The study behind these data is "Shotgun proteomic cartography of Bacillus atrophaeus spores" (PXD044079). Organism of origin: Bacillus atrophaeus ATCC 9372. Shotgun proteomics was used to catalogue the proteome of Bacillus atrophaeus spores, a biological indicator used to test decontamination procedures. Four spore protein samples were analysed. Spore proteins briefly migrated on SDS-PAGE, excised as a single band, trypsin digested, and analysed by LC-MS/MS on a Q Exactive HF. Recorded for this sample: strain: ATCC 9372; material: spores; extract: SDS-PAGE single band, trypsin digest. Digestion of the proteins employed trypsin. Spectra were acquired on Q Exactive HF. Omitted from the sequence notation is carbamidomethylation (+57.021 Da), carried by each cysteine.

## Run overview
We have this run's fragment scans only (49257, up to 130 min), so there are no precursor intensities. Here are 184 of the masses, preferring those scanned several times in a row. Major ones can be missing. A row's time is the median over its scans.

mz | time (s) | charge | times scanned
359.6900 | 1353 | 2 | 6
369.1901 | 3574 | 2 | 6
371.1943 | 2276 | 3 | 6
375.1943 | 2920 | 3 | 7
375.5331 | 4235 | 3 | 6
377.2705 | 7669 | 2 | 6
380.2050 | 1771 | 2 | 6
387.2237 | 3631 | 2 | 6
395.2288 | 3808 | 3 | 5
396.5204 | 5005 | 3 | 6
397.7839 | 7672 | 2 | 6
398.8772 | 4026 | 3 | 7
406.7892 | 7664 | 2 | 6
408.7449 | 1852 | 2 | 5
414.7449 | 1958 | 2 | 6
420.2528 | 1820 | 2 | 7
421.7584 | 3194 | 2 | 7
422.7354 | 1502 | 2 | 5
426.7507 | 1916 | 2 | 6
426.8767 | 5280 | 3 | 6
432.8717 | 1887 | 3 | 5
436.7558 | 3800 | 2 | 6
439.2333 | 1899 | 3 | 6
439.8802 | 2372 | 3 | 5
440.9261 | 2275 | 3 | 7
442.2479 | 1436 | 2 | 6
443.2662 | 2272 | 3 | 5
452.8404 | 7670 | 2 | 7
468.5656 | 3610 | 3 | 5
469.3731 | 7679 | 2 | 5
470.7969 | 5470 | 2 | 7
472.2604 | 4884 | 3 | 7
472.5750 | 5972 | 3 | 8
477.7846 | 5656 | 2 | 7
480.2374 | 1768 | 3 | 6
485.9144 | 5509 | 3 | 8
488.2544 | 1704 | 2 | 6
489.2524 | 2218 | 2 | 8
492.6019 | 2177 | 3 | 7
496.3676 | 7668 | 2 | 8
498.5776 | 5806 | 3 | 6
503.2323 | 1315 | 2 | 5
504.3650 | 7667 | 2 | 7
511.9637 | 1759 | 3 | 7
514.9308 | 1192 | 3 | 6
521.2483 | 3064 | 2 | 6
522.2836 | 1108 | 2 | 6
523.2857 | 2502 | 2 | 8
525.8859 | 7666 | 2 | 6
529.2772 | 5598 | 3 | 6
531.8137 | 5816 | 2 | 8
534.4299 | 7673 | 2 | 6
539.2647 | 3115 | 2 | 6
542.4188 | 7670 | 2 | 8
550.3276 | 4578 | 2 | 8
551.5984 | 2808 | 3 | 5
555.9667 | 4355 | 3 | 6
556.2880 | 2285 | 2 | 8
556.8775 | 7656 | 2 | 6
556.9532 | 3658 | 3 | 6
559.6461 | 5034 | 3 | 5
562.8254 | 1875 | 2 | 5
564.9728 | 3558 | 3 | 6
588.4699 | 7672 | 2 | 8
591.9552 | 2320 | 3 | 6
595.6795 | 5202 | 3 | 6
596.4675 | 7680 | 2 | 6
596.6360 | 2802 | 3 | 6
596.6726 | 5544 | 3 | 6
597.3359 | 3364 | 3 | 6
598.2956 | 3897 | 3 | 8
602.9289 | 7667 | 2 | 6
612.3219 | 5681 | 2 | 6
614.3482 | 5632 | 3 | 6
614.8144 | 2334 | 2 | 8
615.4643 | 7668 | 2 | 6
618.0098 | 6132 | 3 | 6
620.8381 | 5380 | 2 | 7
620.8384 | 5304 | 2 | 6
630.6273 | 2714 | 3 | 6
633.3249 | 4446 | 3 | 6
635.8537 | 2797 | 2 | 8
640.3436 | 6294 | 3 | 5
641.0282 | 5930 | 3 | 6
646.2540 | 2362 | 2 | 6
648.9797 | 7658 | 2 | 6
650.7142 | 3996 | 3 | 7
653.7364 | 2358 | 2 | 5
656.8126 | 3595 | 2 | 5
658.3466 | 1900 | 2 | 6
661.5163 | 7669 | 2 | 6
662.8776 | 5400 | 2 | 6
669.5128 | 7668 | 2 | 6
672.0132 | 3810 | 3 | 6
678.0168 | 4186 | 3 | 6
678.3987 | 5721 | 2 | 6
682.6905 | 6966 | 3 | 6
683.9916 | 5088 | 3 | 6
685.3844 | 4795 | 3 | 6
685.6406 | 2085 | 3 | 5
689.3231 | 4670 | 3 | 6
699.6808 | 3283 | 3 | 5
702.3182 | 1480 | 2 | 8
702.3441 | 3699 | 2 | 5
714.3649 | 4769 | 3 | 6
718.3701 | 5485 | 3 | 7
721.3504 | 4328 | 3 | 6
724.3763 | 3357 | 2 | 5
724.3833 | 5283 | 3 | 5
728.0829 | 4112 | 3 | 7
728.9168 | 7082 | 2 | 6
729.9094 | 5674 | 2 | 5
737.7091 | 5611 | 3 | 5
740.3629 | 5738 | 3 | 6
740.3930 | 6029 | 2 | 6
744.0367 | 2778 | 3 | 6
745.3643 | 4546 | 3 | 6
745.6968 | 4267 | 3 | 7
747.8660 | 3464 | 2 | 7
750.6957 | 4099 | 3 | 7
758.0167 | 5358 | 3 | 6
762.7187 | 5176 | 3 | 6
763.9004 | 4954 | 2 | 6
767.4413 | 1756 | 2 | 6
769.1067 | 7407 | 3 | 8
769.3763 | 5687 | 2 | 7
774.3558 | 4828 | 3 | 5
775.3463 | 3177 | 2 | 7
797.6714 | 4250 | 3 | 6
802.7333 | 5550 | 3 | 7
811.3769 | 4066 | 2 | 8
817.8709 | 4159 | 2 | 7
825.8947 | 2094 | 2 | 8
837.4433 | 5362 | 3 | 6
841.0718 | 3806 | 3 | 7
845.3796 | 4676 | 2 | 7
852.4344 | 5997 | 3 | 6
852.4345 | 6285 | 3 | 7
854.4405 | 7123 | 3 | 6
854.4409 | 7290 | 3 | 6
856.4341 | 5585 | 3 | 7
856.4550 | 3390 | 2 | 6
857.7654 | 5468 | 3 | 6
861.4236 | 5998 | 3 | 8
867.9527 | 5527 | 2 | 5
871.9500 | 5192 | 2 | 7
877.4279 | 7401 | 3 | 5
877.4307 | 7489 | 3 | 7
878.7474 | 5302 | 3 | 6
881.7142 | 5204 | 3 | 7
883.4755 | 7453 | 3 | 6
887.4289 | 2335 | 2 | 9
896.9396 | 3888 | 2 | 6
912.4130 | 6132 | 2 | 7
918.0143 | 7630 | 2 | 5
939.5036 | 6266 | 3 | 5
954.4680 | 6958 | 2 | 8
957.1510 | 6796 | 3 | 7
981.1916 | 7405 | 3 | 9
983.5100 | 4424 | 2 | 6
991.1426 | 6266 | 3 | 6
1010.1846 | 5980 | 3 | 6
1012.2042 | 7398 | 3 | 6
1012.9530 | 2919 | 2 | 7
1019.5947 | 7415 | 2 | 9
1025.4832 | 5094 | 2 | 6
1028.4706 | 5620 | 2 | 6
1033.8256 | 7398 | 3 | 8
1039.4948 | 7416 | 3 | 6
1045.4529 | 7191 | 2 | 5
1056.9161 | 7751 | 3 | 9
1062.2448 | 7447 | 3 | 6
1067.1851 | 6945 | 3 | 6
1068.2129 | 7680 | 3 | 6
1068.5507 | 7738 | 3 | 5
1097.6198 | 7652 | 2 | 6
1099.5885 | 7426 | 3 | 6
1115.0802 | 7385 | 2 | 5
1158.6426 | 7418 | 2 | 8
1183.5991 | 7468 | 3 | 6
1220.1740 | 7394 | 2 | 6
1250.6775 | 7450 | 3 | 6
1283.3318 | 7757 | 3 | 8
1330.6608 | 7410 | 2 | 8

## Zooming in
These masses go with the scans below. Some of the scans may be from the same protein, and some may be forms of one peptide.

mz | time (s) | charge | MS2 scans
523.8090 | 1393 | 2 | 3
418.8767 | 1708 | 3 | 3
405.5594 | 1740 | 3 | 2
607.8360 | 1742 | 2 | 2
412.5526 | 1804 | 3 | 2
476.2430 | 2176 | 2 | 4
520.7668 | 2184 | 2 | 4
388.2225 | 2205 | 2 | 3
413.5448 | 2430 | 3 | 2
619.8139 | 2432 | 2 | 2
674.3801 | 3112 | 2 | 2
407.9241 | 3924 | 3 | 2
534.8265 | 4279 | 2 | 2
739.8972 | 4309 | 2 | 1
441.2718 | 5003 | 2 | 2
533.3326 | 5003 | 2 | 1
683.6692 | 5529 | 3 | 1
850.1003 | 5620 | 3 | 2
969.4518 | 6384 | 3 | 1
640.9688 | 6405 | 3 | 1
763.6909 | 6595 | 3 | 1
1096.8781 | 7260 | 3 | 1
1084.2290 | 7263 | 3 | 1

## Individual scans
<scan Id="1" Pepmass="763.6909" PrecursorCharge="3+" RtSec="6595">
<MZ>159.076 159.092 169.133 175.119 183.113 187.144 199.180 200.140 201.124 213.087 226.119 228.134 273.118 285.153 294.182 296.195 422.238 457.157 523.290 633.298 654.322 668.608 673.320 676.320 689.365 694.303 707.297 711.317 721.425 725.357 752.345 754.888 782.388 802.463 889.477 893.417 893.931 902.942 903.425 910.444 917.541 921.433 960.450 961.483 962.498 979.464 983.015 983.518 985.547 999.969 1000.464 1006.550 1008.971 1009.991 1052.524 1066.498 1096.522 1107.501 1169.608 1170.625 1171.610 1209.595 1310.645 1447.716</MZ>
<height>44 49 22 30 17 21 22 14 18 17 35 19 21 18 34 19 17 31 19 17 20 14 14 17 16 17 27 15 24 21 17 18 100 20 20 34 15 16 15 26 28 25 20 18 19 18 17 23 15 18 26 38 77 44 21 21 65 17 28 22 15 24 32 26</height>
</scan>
Peak labels: y7 782.388, y17^2+ 1008.971, y9 1096.522, imm(W) 159.092, b2 159.076, y8-17 893.417, y2 294.182, y11 1310.645, internal-PDED 457.157, internal-PDEDIH 707.297, y12 1447.716, y17-17^2+ 1000.464, y8 910.444, y10 1209.595, y6 725.357, b3 273.118, y16^2+ 960.450, y5 654.322, y4 523.290, y17-18^2+ 999.969, y3 422.238, internal-PD 213.087, y15^2+ 902.942, y15-18^2+ 893.931
Peptide matches:
#1 SANPDEDIHTLWQGAMTQFK 0.99
From: Hydrolase (BATR1942_15815, A0ABM5M208)

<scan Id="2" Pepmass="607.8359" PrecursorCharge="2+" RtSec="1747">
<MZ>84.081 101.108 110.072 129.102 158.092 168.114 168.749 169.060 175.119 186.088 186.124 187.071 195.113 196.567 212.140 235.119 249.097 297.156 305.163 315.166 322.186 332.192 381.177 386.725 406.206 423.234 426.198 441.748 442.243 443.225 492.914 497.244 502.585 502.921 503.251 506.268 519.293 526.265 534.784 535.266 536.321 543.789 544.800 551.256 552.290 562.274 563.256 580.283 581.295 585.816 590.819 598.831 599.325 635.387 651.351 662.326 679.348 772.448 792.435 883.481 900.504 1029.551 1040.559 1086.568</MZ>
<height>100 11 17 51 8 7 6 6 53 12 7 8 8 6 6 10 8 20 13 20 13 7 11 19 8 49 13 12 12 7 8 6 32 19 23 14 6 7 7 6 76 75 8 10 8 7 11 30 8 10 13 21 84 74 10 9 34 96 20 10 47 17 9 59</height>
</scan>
Peak labels: imm(K-17) 84.081, y6 772.448, parent-17^2+ 599.325, y4 536.321, y9^2+ 543.789, y5 635.387, y9 1086.568, y1 175.119, y3 423.234, y7 900.504, b6 679.348, b5 580.283, parent-18^2+ 598.831, b3 315.166, b7 792.435, b3-18 297.156, y6^2+ 386.725, imm(H) 110.072, y8 1029.551, y8-18^2+ 506.268, b4-17 426.198, y2 322.186, y2-17 305.163, y7-18^2+ 441.748, y7-17^2+ 442.243, b5-17 563.256, a1 101.108, y7-17 883.481, b9 1040.559, b6-17 662.326, a5 552.290, internal-GE 187.071, y1-17 158.092, y3-17 406.206, b2 186.124, b4 443.225, b5-18 562.274, y9-18^2+ 534.784, b2-18 168.114, internal-GE-18 169.060, y4-17 519.293
Peptide matches:
#1 KGEQHVITFR 0.99
From: Metalloprotease (BATR1942_06230, A0ABM5LWT2)

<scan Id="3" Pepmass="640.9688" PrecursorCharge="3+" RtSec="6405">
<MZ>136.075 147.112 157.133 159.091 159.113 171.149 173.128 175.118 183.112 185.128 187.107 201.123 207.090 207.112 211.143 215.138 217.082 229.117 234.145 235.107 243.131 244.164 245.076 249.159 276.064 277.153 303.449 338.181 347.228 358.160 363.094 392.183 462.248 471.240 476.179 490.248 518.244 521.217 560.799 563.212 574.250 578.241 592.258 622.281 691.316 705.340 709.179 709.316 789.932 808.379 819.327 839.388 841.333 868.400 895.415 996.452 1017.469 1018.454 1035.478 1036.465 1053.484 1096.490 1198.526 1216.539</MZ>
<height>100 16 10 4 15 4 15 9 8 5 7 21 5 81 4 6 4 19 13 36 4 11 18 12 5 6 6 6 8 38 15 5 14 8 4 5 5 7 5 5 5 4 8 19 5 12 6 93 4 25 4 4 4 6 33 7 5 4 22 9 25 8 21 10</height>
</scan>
Peak labels: imm(Y) 136.075, y6 709.316, a2 207.112, internal-LDE 358.160, b2 235.107, y8 895.415, y7 808.379, y10 1053.484, y10-18 1035.478, y11-18 1198.526, internal-LS 201.123, internal-LD 229.117, y5 622.281, internal-DE 245.076, y1 147.112, internal-SCD 363.094, internal-SV-28 159.113, internal-LS-28 173.128, y4 462.248, y2 234.145, b6 705.340, internal-YL-28 249.159, y11 1216.539, y10-17 1036.465, y3 347.228, internal-LDEL 471.240, b5 592.258, internal-LS-18 183.112, internal-YLDE 521.217, y9 996.452, internal-SV 187.107, b7 868.400, internal-YL 277.153, internal-EL-28 215.138, y10-18^2+ 518.244, b5-18 574.250, y6-18 691.316, internal-CD 276.064, internal-SCDL 476.179, internal-DE-28 217.082, internal-EL 243.131
Peptide matches:
#1 AYLDELYGTSVSCDLSK 0.99
From: Metalloprotease (BATR1942_06230, A0ABM5LWT2)

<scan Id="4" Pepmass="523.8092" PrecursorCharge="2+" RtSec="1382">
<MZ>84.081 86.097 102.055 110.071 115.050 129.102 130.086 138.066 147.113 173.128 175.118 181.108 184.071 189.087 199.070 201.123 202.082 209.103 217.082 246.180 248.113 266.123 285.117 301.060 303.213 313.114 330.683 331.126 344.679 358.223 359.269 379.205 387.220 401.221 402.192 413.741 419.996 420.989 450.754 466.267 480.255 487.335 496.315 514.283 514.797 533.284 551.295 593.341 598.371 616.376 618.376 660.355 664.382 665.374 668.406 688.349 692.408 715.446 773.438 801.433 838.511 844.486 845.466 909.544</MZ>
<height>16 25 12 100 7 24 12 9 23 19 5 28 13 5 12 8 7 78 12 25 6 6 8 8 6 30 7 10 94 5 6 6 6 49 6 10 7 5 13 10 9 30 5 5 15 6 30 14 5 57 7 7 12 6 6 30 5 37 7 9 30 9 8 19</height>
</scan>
Peak labels: imm(H) 110.071, b7^2+ 344.679, b2 209.103, b8^2+ 401.221, b7 688.349, b6 551.295, y8 838.511, a2 181.108, y2 246.180, imm(L/I) 86.097, y1-18 129.102, y1 147.113, y9 909.544, imm(K-17) 84.081, parent-18^2+ 514.797, b9^2+ 450.754, y1-17 130.086, b8 801.433, b5 480.255, a7 660.355, a8 773.438, b4 379.205, y6 668.406, b6-18 533.284, b3 266.123, b3-18 248.113, y4 496.315
Peptide matches:
#1 HAGLTAHIVK 0.99
From: Metalloprotease (BATR1942_06230, A0ABM5LWT2)
Probably mixed in: GGSEVEALRK, charge 2, m/z 523.29; its peaks: b2 115.050, b3 202.082, y2 303.213, b4 331.126, y4 487.335, y5 616.376, y6 715.446, y7 844.486

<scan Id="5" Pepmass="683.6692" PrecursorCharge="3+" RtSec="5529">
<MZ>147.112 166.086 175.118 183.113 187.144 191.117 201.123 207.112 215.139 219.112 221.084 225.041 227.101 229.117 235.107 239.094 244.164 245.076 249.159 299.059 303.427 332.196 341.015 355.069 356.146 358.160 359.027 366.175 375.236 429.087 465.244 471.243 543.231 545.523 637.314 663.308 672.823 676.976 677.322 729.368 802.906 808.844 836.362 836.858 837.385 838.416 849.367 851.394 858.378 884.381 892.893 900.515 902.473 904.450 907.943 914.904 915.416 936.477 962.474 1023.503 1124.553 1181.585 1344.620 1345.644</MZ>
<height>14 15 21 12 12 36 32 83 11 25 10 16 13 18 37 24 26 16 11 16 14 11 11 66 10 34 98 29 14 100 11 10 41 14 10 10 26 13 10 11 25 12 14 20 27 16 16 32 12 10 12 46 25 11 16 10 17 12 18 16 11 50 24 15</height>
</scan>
Against scan 3, the neutral mass is about 128.10 Da heavier. The peaks in common include that scan's b2 and y1. Moved by the same mass: that scan's y7 to 936.477 (y8 here), y8 to 1023.503 (y9 here), y9 to 1124.553 (y10 here), y10 to 1181.585 (y11 here), y11 to 1344.620 (y12 here).
Peak labels: a2 207.112, y11 1181.585, b2 235.107, internal-LDE 358.160, y15^2+ 851.394, y12^2+ 672.823, y12 1344.620, y9 1023.503, y16^2+ 907.943, y1 147.112, y8 936.477, y13^2+ 729.368, y10 1124.553, internal-LDEL 471.243
Peptide matches:
#1 AYLDELYGTSVSCDLSKK 0.99
From: Metalloprotease (BATR1942_06230, A0ABM5LWT2)

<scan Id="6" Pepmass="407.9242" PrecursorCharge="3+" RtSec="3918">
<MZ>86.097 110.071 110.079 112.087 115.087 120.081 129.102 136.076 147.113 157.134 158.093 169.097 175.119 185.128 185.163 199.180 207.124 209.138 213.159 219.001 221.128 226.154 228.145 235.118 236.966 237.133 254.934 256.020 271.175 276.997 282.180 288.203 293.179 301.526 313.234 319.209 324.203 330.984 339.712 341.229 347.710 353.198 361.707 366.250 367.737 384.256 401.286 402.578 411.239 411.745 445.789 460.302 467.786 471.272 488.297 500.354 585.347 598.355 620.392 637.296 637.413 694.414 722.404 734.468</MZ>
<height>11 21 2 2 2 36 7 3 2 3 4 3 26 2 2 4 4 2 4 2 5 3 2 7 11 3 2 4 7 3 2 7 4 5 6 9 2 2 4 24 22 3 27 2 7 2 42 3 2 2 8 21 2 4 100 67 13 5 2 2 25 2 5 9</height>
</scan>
Peak labels: b4 488.297, y4 500.354, y3 401.286, imm(F) 120.081, b6^2+ 361.707, y1 175.119, y5 637.413, b3 341.229, imm(H) 110.071, a4 460.302, b5 585.347, imm(L/I) 86.097, y5^2+ 319.209, y6 734.468, y6^2+ 367.737, y2-17 271.175, y2 288.203, internal-PH 235.118, a3 313.234, b6 722.404, b4-17 471.272, y1-17 158.093, b5^2+ 293.179, internal-VL 213.159, internal-PH-28 207.124, internal-AL-28 157.134, internal-HV 237.133, b6-17^2+ 353.198, imm(R-17) 112.087, b8^2+ 467.786, internal-VL-28 185.163, b2 228.145, b7^2+ 411.239, a6 694.414, y3-17 384.256, b3-17 324.203, internal-AL 185.128, y5-17 620.392, internal-HV-28 209.138
Peptide matches:
#1 RALFPHVLLR 0.99
From: Metalloprotease (BATR1942_06230, A0ABM5LWT2)

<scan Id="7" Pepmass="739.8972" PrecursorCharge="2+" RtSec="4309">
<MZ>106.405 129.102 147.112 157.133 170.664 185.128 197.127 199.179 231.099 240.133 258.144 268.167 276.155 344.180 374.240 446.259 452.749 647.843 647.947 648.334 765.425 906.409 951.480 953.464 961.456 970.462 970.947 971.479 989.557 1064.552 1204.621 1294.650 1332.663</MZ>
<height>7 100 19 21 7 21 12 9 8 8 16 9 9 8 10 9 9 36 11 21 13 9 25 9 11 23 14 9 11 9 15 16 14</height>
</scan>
Peak labels: y1-18 129.102, y11^2+ 647.843, y8 951.480, b2 185.128, a2 157.133, y1 147.112, y2-18 258.144, y11 1294.650, b12 1332.663, y6 765.425, b3-18 268.167, y2 276.155, y4 446.259, internal-LTE 344.180
Peptide matches:
#1 ALTELADRYGIEK 0.99
From: Hydrolase (BATR1942_15815, A0ABM5M208)

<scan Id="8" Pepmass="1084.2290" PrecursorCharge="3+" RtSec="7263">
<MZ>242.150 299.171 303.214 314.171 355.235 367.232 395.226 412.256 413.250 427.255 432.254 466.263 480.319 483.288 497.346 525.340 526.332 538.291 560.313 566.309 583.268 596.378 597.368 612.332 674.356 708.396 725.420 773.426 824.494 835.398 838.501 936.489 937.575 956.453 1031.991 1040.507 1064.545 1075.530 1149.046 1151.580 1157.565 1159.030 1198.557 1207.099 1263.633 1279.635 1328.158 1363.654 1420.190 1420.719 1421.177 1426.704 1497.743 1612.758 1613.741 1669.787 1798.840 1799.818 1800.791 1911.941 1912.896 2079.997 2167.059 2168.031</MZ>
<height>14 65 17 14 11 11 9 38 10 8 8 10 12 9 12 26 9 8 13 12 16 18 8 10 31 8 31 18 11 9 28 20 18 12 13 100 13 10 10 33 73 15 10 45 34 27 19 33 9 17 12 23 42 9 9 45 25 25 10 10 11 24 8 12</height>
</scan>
Peak labels: y18^2+ 1040.507, y20^2+ 1157.565, b3 299.171, y21^2+ 1207.099, y14 1669.787, y12 1497.743, b4 412.256, y22^2+ 1263.633, y9 1151.580, b7 725.420, y5 674.356, b8 838.501, y10 1279.635, b5 525.340, y15 1798.840, y18 2079.997, y11 1426.704, y7 936.489, y23^2+ 1328.158, b9 937.575, b6 596.378, y6 773.426, y2 303.214, internal-PALEGD 583.268, internal-LQ 242.150, internal-LAE 314.171, y4 560.313, y18-17^2+ 1031.991, y8 1064.545, a5 497.346, y16^2+ 956.453, internal-LQL 355.235, y16 1911.941, y20-17^2+ 1149.046, b4-17 395.226, y13 1612.758, y14^2+ 835.398, y19 2167.059, y3 432.254, b7-17 708.396, internal-LLAE 427.255
Peptide matches:
#1 GLQLLAELVFSPALEGDAFQSQYVNQEKR 0.99
From: Metalloprotease (BATR1942_06230, A0ABM5LWT2)

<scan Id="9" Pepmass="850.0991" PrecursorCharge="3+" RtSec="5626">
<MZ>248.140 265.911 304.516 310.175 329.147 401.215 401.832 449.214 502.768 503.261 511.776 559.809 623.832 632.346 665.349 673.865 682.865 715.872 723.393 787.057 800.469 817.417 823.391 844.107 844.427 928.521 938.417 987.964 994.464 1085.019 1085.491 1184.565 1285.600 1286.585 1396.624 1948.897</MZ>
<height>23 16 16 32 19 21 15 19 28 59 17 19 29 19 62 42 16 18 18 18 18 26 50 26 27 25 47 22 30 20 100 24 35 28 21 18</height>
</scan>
Peak labels: y9 1085.491, b9-17^2+ 503.261, y7 823.391, y8 938.417, b12-18^2+ 673.865, y11 1285.600, y2 310.175, b11-17^2+ 623.832, b9-18^2+ 502.768, parent-17^3+ 844.427, parent-18^3+ 844.107, y10 1184.565, a2 248.140, y17^2+ 987.964, y12-17 1396.624, b10-17^2+ 559.809, internal-PVHD 449.214, b11^2+ 632.346, b13-18^2+ 723.393, b9^2+ 511.776, b12^2+ 682.865
Peptide matches:
#1 QFGIKPVHDIQTVFDGNENVYK 0.90
From: Hydrolase (BATR1942_15815, A0ABM5M208)

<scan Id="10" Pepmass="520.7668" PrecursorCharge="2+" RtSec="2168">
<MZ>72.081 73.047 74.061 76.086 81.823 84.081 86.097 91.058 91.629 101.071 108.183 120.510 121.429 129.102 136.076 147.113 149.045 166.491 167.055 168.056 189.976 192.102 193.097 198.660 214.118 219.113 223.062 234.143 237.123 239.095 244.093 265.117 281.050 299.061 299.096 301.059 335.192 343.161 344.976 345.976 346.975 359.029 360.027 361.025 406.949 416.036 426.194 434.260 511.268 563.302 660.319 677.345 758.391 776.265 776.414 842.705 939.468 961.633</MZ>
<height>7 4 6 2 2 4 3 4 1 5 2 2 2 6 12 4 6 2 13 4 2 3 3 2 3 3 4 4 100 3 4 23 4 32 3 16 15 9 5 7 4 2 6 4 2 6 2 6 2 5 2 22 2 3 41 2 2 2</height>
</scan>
Peak labels: a2 237.123, y7 776.414, b2 265.117, y6 677.345, y3 335.192, imm(Y) 136.076, internal-VNE 343.161, imm(V) 72.081, y1-18 129.102, y4 434.260, a1 74.061, y5 563.302, imm(K-17) 84.081, y2 234.143, y1 147.113, internal-NE 244.093, internal-VN 214.118, y6-17 660.319, y8 939.468
Peptide matches:
#1 TYVNEVTSK 0.99
From: Metalloprotease (BATR1942_06230, A0ABM5LWT2)

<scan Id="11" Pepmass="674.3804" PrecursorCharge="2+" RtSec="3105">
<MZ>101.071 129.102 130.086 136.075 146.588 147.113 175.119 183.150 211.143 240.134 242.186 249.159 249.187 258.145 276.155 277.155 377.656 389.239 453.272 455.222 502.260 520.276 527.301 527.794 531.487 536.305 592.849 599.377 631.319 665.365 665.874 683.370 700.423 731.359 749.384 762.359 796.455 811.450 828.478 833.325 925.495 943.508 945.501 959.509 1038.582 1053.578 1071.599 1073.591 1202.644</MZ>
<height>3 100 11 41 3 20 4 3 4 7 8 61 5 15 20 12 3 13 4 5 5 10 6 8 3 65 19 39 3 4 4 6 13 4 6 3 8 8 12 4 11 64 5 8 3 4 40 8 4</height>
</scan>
Peak labels: y1-18 129.102, y9^2+ 536.305, y8 943.508, a2 249.159, imm(Y) 136.075, y9 1071.599, y5 599.377, y1 147.113, y2 276.155, y10^2+ 592.849, y2-18 258.145, y6 700.423, y3 389.239, b2 277.155, y7 828.478, y8-18 925.495, y1-17 130.086, b4 520.276, b9-18^2+ 527.794, internal-LK 242.186, y7-17 811.450, b8 959.509, b6 749.384, y9-18^2+ 527.301, b4-18 502.260, internal-PL 211.143, internal-PLLE 453.272, internal-PL-28 183.150, imm(Q) 101.071
Peptide matches:
#1 YLKDQTPLLEK 0.99
From: Metalloprotease (BATR1942_06230, A0ABM5LWT2)

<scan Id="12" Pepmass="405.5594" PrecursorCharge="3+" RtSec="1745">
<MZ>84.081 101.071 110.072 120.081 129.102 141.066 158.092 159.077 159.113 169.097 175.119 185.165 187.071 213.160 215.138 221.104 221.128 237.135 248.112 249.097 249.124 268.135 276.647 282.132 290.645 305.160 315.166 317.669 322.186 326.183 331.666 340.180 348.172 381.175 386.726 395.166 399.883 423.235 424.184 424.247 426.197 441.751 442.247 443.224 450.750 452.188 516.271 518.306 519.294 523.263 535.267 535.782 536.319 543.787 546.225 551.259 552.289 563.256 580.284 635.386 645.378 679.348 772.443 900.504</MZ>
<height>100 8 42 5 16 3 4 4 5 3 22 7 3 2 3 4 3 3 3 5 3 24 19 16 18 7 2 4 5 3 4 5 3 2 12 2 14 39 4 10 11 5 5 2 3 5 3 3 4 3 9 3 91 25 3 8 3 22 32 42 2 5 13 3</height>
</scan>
The same neutral mass as scan 2, in a different charge state and at about the same time. The peaks in common include that scan's y2, y3, y4, y5, y6, y6^2+, y7 and y9^2+.
Peak labels: imm(K-17) 84.081, y4 536.319, y5 635.386, imm(H) 110.072, y3 423.235, b5 580.284, y9^2+ 543.787, y1 175.119, b5-17 563.256, b5^2+ 290.645, b5-17^2+ 282.132, parent-17^3+ 399.883, y6 772.443, y6^2+ 386.726, b4-17 426.197, imm(Q) 101.071, y2-17 305.160, internal-VI-28 185.165, y7-17^2+ 442.247, y7-18^2+ 441.751, internal-GEQH 452.188, imm(F) 120.081, y2 322.186, b6 679.348, b6^2+ 340.180, internal-GE-28 159.077, b6-17^2+ 331.666, y1-17 158.092, y4-17 519.294, internal-HV 237.135, a5 552.289, internal-TF-28 221.128, y7 900.504, y4-18 518.306, internal-GE 187.071, internal-IT 215.138, internal-TF 249.124, y7^2+ 450.750, b2-17 169.097, b3 315.166, b4 443.224, internal-EQH 395.166, internal-VI 213.160
Peptide matches:
#1 KGEQHVITFR 0.99
From: Metalloprotease (BATR1942_06230, A0ABM5LWT2)

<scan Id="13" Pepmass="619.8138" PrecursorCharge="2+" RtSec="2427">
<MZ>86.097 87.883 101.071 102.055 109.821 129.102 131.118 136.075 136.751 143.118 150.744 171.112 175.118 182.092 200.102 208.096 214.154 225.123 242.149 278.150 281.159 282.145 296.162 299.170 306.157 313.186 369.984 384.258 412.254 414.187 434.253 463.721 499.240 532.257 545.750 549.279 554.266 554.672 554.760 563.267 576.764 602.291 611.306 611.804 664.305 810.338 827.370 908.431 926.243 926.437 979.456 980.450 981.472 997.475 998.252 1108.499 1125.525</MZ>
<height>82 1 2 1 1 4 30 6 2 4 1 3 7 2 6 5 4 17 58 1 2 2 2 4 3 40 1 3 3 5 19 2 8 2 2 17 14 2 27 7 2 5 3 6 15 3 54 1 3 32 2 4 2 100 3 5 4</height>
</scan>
Peak labels: y8 997.475, imm(L/I) 86.097, b2 242.149, y6 827.370, b3 313.186, y7 926.437, y9-17^2+ 554.760, y3 434.253, b2-17 225.123, y4 549.279, y5 664.305, y9-18^2+ 554.266, y8^2+ 499.240, y1 175.118, y9^2+ 563.267, imm(Y) 136.075, internal-QA 200.102, y9-17 1108.499, y6^2+ 414.187, y9 1125.525, internal-AV-28 143.118, internal-QAV 299.170, a2 214.154, y8-17 980.450, a4 384.258, y6-17 810.338, internal-AV 171.112, y2 306.157, b4 412.254, imm(Q) 101.071, y4-17 532.257, b3-17 296.162, y7^2+ 463.721, y8-18 979.456, y7-18 908.431
Peptide matches:
#1 IQAVYDDKMR 0.99
From: Metalloprotease (BATR1942_06230, A0ABM5LWT2)

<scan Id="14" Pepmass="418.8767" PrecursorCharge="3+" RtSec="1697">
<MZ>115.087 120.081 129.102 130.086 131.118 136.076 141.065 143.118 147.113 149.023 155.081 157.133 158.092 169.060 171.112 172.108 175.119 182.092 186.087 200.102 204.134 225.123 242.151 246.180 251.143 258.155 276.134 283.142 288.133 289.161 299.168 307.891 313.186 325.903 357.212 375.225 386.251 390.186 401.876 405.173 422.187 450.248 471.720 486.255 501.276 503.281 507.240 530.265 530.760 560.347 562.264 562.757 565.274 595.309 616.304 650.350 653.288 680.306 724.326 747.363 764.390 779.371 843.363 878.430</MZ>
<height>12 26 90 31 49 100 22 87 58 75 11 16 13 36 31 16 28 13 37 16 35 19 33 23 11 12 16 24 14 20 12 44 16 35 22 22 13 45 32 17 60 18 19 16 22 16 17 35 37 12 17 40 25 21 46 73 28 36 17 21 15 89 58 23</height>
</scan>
Against scan 13, the neutral mass is about 16.00 Da heavier. Shared peaks include scan 13's b2, b3 and y1. Moved by the same mass, divided by the ion's charge: scan 13's y3 to 450.248, y4 to 565.274, y5 to 680.306, y6 to 843.363, y6^2+ to 422.187.
Peak labels: imm(Y) 136.076, y6-64 779.371, y6^2+ 422.187, y6 843.363, y5-64 616.304, y6-64^2+ 390.186, y9-17^2+ 562.757, y5 680.306, b2 242.151, y1 175.119, y4 565.274, y4^2+ 283.142, y7-64 878.430, y4-64 501.276, y7^2+ 471.720, b2-17 225.123, y3 450.248, y8^2+ 507.240, y9-18^2+ 562.264, b3 313.186, y1-17 158.092, y3-64 386.251, internal-QAV 299.168, y2-64 258.155, y4-64^2+ 251.143
Peptide matches:
#1 IQAVYDDKM[Oxidation]R 0.99
From: Metalloprotease (BATR1942_06230, A0ABM5LWT2)
Probably mixed in: ANFQEVK, charge 2, m/z 418.22; its peaks: y1 147.113, b2 186.087, y2 246.180, y3 375.225, y4 503.281, y5 650.350, y6 764.390

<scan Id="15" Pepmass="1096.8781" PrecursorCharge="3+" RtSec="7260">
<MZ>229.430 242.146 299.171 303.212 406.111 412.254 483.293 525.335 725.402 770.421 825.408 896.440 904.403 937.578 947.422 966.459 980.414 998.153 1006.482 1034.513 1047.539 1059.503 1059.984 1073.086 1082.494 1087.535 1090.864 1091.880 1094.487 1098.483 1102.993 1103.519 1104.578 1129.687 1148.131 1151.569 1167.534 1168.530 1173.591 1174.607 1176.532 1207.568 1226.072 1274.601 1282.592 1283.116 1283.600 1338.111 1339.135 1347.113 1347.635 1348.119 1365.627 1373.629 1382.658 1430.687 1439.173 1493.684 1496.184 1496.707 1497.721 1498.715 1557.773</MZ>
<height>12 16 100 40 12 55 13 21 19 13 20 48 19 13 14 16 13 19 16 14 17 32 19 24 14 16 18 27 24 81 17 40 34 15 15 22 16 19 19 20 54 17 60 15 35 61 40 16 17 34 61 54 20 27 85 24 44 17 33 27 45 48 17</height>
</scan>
Peak labels: b3 299.171, y24^2+ 1382.658, y21^2+ 1226.072, b4 412.254, y20^2+ 1176.532, y12 iso1 1498.715, y12 1497.721, y25^2+ 1439.173, y2 303.212, y22^2+ 1282.592, y23^2+ 1347.113, y18^2+ 1059.503, y24-18^2+ 1373.629, y19-17^2+ 1094.487, y25-17^2+ 1430.687, y9 1151.569, b5 525.335, parent-18^3+ 1090.864, b28^2+ 1557.773, y8-17 1047.539, y19^2+ 1102.993, y23-18^2+ 1338.111, y20-18^2+ 1167.534, b9 937.578
Peptide matches:
#1 GLQLLAELVFSPALEGDAFQSQYVNQEKR with a calcium ion in place of two protons (+37.947 Da); the site is not settled 0.40
From: Metalloprotease (BATR1942_06230, A0ABM5LWT2), if the peptide is right

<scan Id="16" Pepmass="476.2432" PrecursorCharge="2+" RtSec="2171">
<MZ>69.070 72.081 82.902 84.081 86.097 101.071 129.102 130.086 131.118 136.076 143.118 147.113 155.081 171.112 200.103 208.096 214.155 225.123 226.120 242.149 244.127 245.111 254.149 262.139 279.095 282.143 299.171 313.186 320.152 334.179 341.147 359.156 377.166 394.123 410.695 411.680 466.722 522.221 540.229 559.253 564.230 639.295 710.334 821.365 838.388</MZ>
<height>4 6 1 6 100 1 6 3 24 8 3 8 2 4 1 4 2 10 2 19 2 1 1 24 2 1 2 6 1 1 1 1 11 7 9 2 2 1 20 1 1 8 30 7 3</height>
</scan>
Relative to scan 13, the neutral mass is about 287.14 Da lighter. Shared peaks include scan 13's b2 and b3. Moved by the same mass: that scan's y3 to 147.113 (y1 here), y4 to 262.139 (y2 here), y5 to 377.166 (y3 here), y6 to 540.229 (y4 here), y7 to 639.295 (y5 here).
Peak labels: imm(L/I) 86.097, y6 710.334, y2 262.139, y4 540.229, b2 242.149, y3 377.166, b2-17 225.123, y7-18^2+ 410.695, y1 147.113, imm(Y) 136.076, y5 639.295, y7-17 821.365, internal-YDD 394.123, b3 313.186, y1-18 129.102, imm(V) 72.081, imm(K-17) 84.081, internal-AV 171.112, internal-AV-28 143.118, y1-17 130.086, y7 838.388, internal-QAV 299.171, internal-YD 279.095, a2 214.155, y2-18 244.127, y3-18 359.156, imm(Q) 101.071, internal-QA 200.103, y4-18 522.221, y2-17 245.111, y5^2+ 320.152
Peptide matches:
#1 IQAVYDDK 0.99
From: Metalloprotease (BATR1942_06230, A0ABM5LWT2)

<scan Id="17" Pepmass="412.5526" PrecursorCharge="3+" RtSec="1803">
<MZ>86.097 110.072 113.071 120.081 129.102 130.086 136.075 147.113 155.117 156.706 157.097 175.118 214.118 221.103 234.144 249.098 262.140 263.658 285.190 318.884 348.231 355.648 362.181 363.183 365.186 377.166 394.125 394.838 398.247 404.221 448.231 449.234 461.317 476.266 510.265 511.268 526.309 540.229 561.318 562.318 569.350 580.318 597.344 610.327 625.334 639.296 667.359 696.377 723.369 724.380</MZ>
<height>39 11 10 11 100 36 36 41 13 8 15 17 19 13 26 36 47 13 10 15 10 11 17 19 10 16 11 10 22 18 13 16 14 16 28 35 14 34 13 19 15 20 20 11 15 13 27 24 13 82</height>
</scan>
Against scan 16, this peptide measures about 284.16 Da heavier. Recurring here: scan 16's y1, y2, y3, y4 and y5. Moved by the same mass: that scan's b2 to 526.309 (b4 here), b3 to 597.344 (b5 here).
Peak labels: y1-18 129.102, y2 262.140, y1 147.113, imm(L/I) 86.097, imm(Y) 136.075, y1-17 130.086, y4 540.229, b3 398.247, b5-17 580.318, b5 597.344, y3 377.166, a5 569.350, b4 526.309, b4^2+ 263.658, y5 639.296, internal-YDD 394.125
Peptide matches:
#1 QRIQAVYDDK 0.99
From: Metalloprotease (BATR1942_06230, A0ABM5LWT2)

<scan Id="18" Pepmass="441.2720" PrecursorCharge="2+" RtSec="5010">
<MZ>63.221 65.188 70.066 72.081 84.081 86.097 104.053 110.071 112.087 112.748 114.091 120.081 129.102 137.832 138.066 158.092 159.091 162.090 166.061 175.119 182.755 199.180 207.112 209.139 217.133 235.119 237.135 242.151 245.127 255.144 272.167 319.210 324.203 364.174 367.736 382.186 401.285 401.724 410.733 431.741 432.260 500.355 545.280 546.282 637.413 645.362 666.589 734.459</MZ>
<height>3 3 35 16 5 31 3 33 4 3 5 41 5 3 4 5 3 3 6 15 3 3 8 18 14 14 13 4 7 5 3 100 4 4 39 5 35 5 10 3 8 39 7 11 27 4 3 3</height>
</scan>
Compared with scan 6, the neutral mass is about 340.22 Da lighter. Recurring here: that scan's y1, y3, y4, y5, y5^2+, y6 and y6^2+. Shifted by that mass: that scan's b5 to 245.127 (b2 here), b6 to 382.186 (b3 here).
Peak labels: y5^2+ 319.210, imm(F) 120.081, y4 500.355, y6^2+ 367.736, y3 401.285, imm(P) 70.066, imm(H) 110.071, imm(L/I) 86.097, y5 637.413, internal-HV-28 209.139, imm(V) 72.081, y1 175.119, internal-PH 235.119, a2 217.133, internal-HV 237.135, parent-18^2+ 432.260, b2 245.127, y1-17 158.092, b3 382.186, imm(R-17) 112.087, b3-18 364.174, y6 734.459
Peptide matches:
#1 FPHVLLR 0.98
From: Metalloprotease (BATR1942_06230, A0ABM5LWT2)

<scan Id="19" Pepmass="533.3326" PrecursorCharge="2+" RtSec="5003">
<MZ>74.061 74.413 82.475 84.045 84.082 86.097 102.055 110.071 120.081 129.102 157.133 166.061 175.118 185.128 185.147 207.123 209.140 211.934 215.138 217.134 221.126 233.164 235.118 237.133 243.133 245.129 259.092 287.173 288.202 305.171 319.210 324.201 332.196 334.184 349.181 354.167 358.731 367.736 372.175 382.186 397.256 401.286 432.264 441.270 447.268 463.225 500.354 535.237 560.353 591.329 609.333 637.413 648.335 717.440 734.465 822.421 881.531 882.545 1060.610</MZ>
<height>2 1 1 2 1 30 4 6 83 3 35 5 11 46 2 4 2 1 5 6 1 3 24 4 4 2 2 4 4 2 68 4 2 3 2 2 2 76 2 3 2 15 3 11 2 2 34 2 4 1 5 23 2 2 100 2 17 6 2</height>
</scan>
Relative to scan 6, the neutral mass is about 156.10 Da lighter. Shared peaks include scan 6's y1, y2, y3, y4, y5, y5^2+, y6 and y6^2+. Moved by the same mass: scan 6's b3 to 185.128 (b2 here), b4 to 332.196 (b3 here).
Peak labels: y6 734.465, imm(F) 120.081, y6^2+ 367.736, y5^2+ 319.210, b2 185.128, a2 157.133, y4 500.354, imm(L/I) 86.097, internal-PH 235.118, y5 637.413, y7 881.531, y3 401.286, y1 175.118, y7^2+ 441.270, imm(H) 110.071, internal-FP-28 217.134, y2 288.202, internal-HV 237.133, internal-PHVLL 560.353, internal-PH-28 207.123, internal-PHV 334.184, internal-FPH 382.186, internal-HV-28 209.140, internal-PHVL 447.268, internal-FP 245.129, b3 332.196, y6-17 717.440
Peptide matches:
#1 ALFPHVLLR 0.99
From: Metalloprotease (BATR1942_06230, A0ABM5LWT2)

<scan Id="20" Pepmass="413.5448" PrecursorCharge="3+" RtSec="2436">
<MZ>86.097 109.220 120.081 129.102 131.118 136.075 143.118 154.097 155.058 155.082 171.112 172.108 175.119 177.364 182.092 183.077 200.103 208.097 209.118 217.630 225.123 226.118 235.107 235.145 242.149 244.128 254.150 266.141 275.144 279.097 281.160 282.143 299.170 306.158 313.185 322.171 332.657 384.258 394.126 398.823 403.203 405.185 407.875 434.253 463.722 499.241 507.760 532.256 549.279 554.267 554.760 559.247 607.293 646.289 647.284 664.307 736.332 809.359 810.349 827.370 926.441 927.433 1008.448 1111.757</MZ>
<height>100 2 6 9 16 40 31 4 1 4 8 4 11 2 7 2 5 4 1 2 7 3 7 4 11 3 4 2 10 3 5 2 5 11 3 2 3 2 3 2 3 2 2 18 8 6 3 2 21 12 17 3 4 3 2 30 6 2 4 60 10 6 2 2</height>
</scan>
The same neutral mass as scan 13, at another charge and at about the same time. Shared peaks include scan 13's y2, y3, y4, y5, y6, y7, y7^2+ and y8^2+.
Peak labels: imm(L/I) 86.097, y6 827.370, imm(Y) 136.075, internal-AV-28 143.118, y5 664.307, y4 549.279, y3 434.253, y9-17^2+ 554.760, y9-18^2+ 554.267, y2 306.158, b2 242.149, y1 175.119, y4^2+ 275.144, y7 926.441, internal-AV 171.112, y7^2+ 463.722, b2-17 225.123, y8^2+ 499.241, internal-QAV 299.170, internal-QA 200.103, internal-QA-28 172.108, y6-17 810.349, internal-YD 279.097, internal-DK 244.128, internal-YDD 394.126, y5^2+ 332.657, y5-18 646.289, b3 313.185, y3^2+ 217.630, y6-18 809.359, y4-18^2+ 266.141, y6-18^2+ 405.185, y4-17 532.256, y5-17 647.284, y3-17^2+ 209.118
Peptide matches:
#1 IQAVYDDKMR 0.99
From: Metalloprotease (BATR1942_06230, A0ABM5LWT2)

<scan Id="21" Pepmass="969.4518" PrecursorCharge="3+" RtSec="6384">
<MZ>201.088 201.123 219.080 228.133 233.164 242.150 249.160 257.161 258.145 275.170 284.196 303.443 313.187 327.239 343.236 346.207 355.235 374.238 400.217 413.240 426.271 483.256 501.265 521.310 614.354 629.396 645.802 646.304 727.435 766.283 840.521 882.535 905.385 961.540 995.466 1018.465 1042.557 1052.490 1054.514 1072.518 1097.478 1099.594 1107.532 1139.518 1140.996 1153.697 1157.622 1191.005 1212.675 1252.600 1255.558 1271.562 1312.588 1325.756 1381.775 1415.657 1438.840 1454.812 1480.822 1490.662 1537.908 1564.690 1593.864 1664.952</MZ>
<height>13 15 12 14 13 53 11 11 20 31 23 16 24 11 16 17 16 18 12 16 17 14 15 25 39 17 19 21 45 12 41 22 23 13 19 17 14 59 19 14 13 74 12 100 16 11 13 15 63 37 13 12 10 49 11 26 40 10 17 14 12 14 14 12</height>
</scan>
Peak labels: -
Peptide matches: unknown
A peptide near this m/z would explain some peaks: KGDTVIILGCGPVGLLAQK, charge 2, m/z 970.06; its peaks: y2 275.170, y3 346.207, b5 501.265, b6 614.354, y6 629.396, b7 727.435, b8 840.521, y9 882.535, y11 1099.594, y12 1212.675, y13 1325.756, y14 1438.840, b15 1480.822, y15 1537.908

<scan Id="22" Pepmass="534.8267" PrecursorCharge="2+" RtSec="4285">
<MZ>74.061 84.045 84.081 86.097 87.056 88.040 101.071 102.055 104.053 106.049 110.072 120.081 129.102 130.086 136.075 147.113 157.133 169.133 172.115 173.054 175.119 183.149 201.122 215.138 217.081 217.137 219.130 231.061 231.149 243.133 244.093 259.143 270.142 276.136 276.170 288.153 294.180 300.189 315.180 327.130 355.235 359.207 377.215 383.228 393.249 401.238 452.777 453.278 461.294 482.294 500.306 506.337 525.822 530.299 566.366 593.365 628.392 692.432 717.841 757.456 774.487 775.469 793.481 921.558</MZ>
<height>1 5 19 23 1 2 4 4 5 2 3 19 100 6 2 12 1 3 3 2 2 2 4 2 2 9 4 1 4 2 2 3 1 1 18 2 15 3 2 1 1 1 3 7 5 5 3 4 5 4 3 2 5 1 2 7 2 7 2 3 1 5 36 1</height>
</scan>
Peak labels: y1-18 129.102, y7 793.481, imm(L/I) 86.097, imm(K-17) 84.081, imm(F) 120.081, b2 276.170, y2 294.180, y1 147.113, y6 692.432, y5 593.365, y1-17 130.086, y3 393.249, b7 775.469, y8^2+ 461.294, internal-TVSL 401.238, parent-18^2+ 525.822, internal-TV 201.122, b3 377.215, b2-17 259.143, internal-VSL 300.189, b7-18 757.456, internal-TVS 288.153, y4 506.337, internal-TVS-18 270.142, b3-18 359.207, imm(T) 74.061
Peptide matches:
#1 FKTVSLVFK 0.99
From: Metalloprotease (BATR1942_06230, A0ABM5LWT2)

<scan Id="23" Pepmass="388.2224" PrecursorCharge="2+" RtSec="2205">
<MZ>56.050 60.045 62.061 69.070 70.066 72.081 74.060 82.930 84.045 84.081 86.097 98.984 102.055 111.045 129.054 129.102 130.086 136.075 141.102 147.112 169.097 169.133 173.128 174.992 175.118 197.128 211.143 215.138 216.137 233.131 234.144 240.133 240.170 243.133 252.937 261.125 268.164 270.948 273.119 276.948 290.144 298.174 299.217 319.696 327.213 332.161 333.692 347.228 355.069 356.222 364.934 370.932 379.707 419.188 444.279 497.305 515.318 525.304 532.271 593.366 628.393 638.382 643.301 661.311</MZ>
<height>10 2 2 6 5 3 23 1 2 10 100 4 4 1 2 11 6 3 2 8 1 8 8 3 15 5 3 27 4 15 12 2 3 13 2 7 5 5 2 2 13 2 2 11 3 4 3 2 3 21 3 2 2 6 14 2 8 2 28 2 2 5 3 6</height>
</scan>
Peak labels: imm(L/I) 86.097, parent-64^2+ 356.222, a2 233.131, y4 444.279, y2 234.144, y1-18 129.102, imm(K-17) 84.081, y5 515.318, y1 147.112, b2 261.125, y1-17 130.086, b2-64 197.128, imm(P) 70.066, b3-64 268.164, b3 332.161, y2-18 216.137, y3 347.228, parent-17^2+ 379.707, internal-PLS 298.174, y5-18 497.305, y6 628.393, imm(S) 60.045
Peptide matches:
#1 M[Oxidation]LAPLSK 0.99
From: Metalloprotease (BATR1942_06230, A0ABM5LWT2)

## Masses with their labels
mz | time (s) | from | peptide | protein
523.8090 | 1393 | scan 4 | HAGLTAHIVK | Metalloprotease (A0ABM5LWT2)
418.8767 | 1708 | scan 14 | IQAVYDDKM[Oxidation]R | Metalloprotease (A0ABM5LWT2)
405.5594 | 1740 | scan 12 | KGEQHVITFR | Metalloprotease (A0ABM5LWT2)
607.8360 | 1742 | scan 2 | KGEQHVITFR | Metalloprotease (A0ABM5LWT2)
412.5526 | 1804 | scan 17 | QRIQAVYDDK | Metalloprotease (A0ABM5LWT2)
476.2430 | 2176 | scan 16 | IQAVYDDK | Metalloprotease (A0ABM5LWT2)
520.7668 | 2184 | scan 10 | TYVNEVTSK | Metalloprotease (A0ABM5LWT2)
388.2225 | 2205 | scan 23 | M[Oxidation]LAPLSK | Metalloprotease (A0ABM5LWT2)
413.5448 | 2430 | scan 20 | IQAVYDDKMR | Metalloprotease (A0ABM5LWT2)
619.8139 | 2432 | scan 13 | IQAVYDDKMR | Metalloprotease (A0ABM5LWT2)
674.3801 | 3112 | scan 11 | YLKDQTPLLEK | Metalloprotease (A0ABM5LWT2)
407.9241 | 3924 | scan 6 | RALFPHVLLR | Metalloprotease (A0ABM5LWT2)
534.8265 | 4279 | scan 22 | FKTVSLVFK | Metalloprotease (A0ABM5LWT2)
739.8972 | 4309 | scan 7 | ALTELADRYGIEK | Hydrolase (A0ABM5M208)
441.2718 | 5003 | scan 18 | FPHVLLR | Metalloprotease (A0ABM5LWT2)
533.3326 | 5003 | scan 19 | ALFPHVLLR | Metalloprotease (A0ABM5LWT2)
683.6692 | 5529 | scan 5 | AYLDELYGTSVSCDLSKK | Metalloprotease (A0ABM5LWT2)
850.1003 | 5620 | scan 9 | QFGIKPVHDIQTVFDGNENVYK | Hydrolase (A0ABM5M208)
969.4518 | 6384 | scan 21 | no label | -
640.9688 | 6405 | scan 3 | AYLDELYGTSVSCDLSK | Metalloprotease (A0ABM5LWT2)
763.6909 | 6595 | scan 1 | SANPDEDIHTLWQGAMTQFK | Hydrolase (A0ABM5M208)
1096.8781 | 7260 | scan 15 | GLQLLAELVFSPALEGDAFQSQYVNQEKR and a calcium ion in place of two protons (+37.947 Da), position not fixed by the fragments (only a guess) | Metalloprotease (A0ABM5LWT2), if the peptide is right
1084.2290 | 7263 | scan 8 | GLQLLAELVFSPALEGDAFQSQYVNQEKR | Metalloprotease (A0ABM5LWT2)

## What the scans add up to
- Scans 1, 7 and 9: 3 peptides of Hydrolase (BATR1942_15815, A0ABM5M208). These scans cover residues 126-167 and 213-225 of its 285 residues.
- Scans 2, 3, 4, 5, 6, 8, 10, 11, 12, 13, 14, 16, 17, 18, 19, 20, 22 and 23: 15 peptides of Metalloprotease (BATR1942_06230, A0ABM5LWT2). These scans cover residues 2-20, 24-39, 45-54, 67-93, 101-140 and 144-155 of its 426 residues. Scan 15 may belong here too.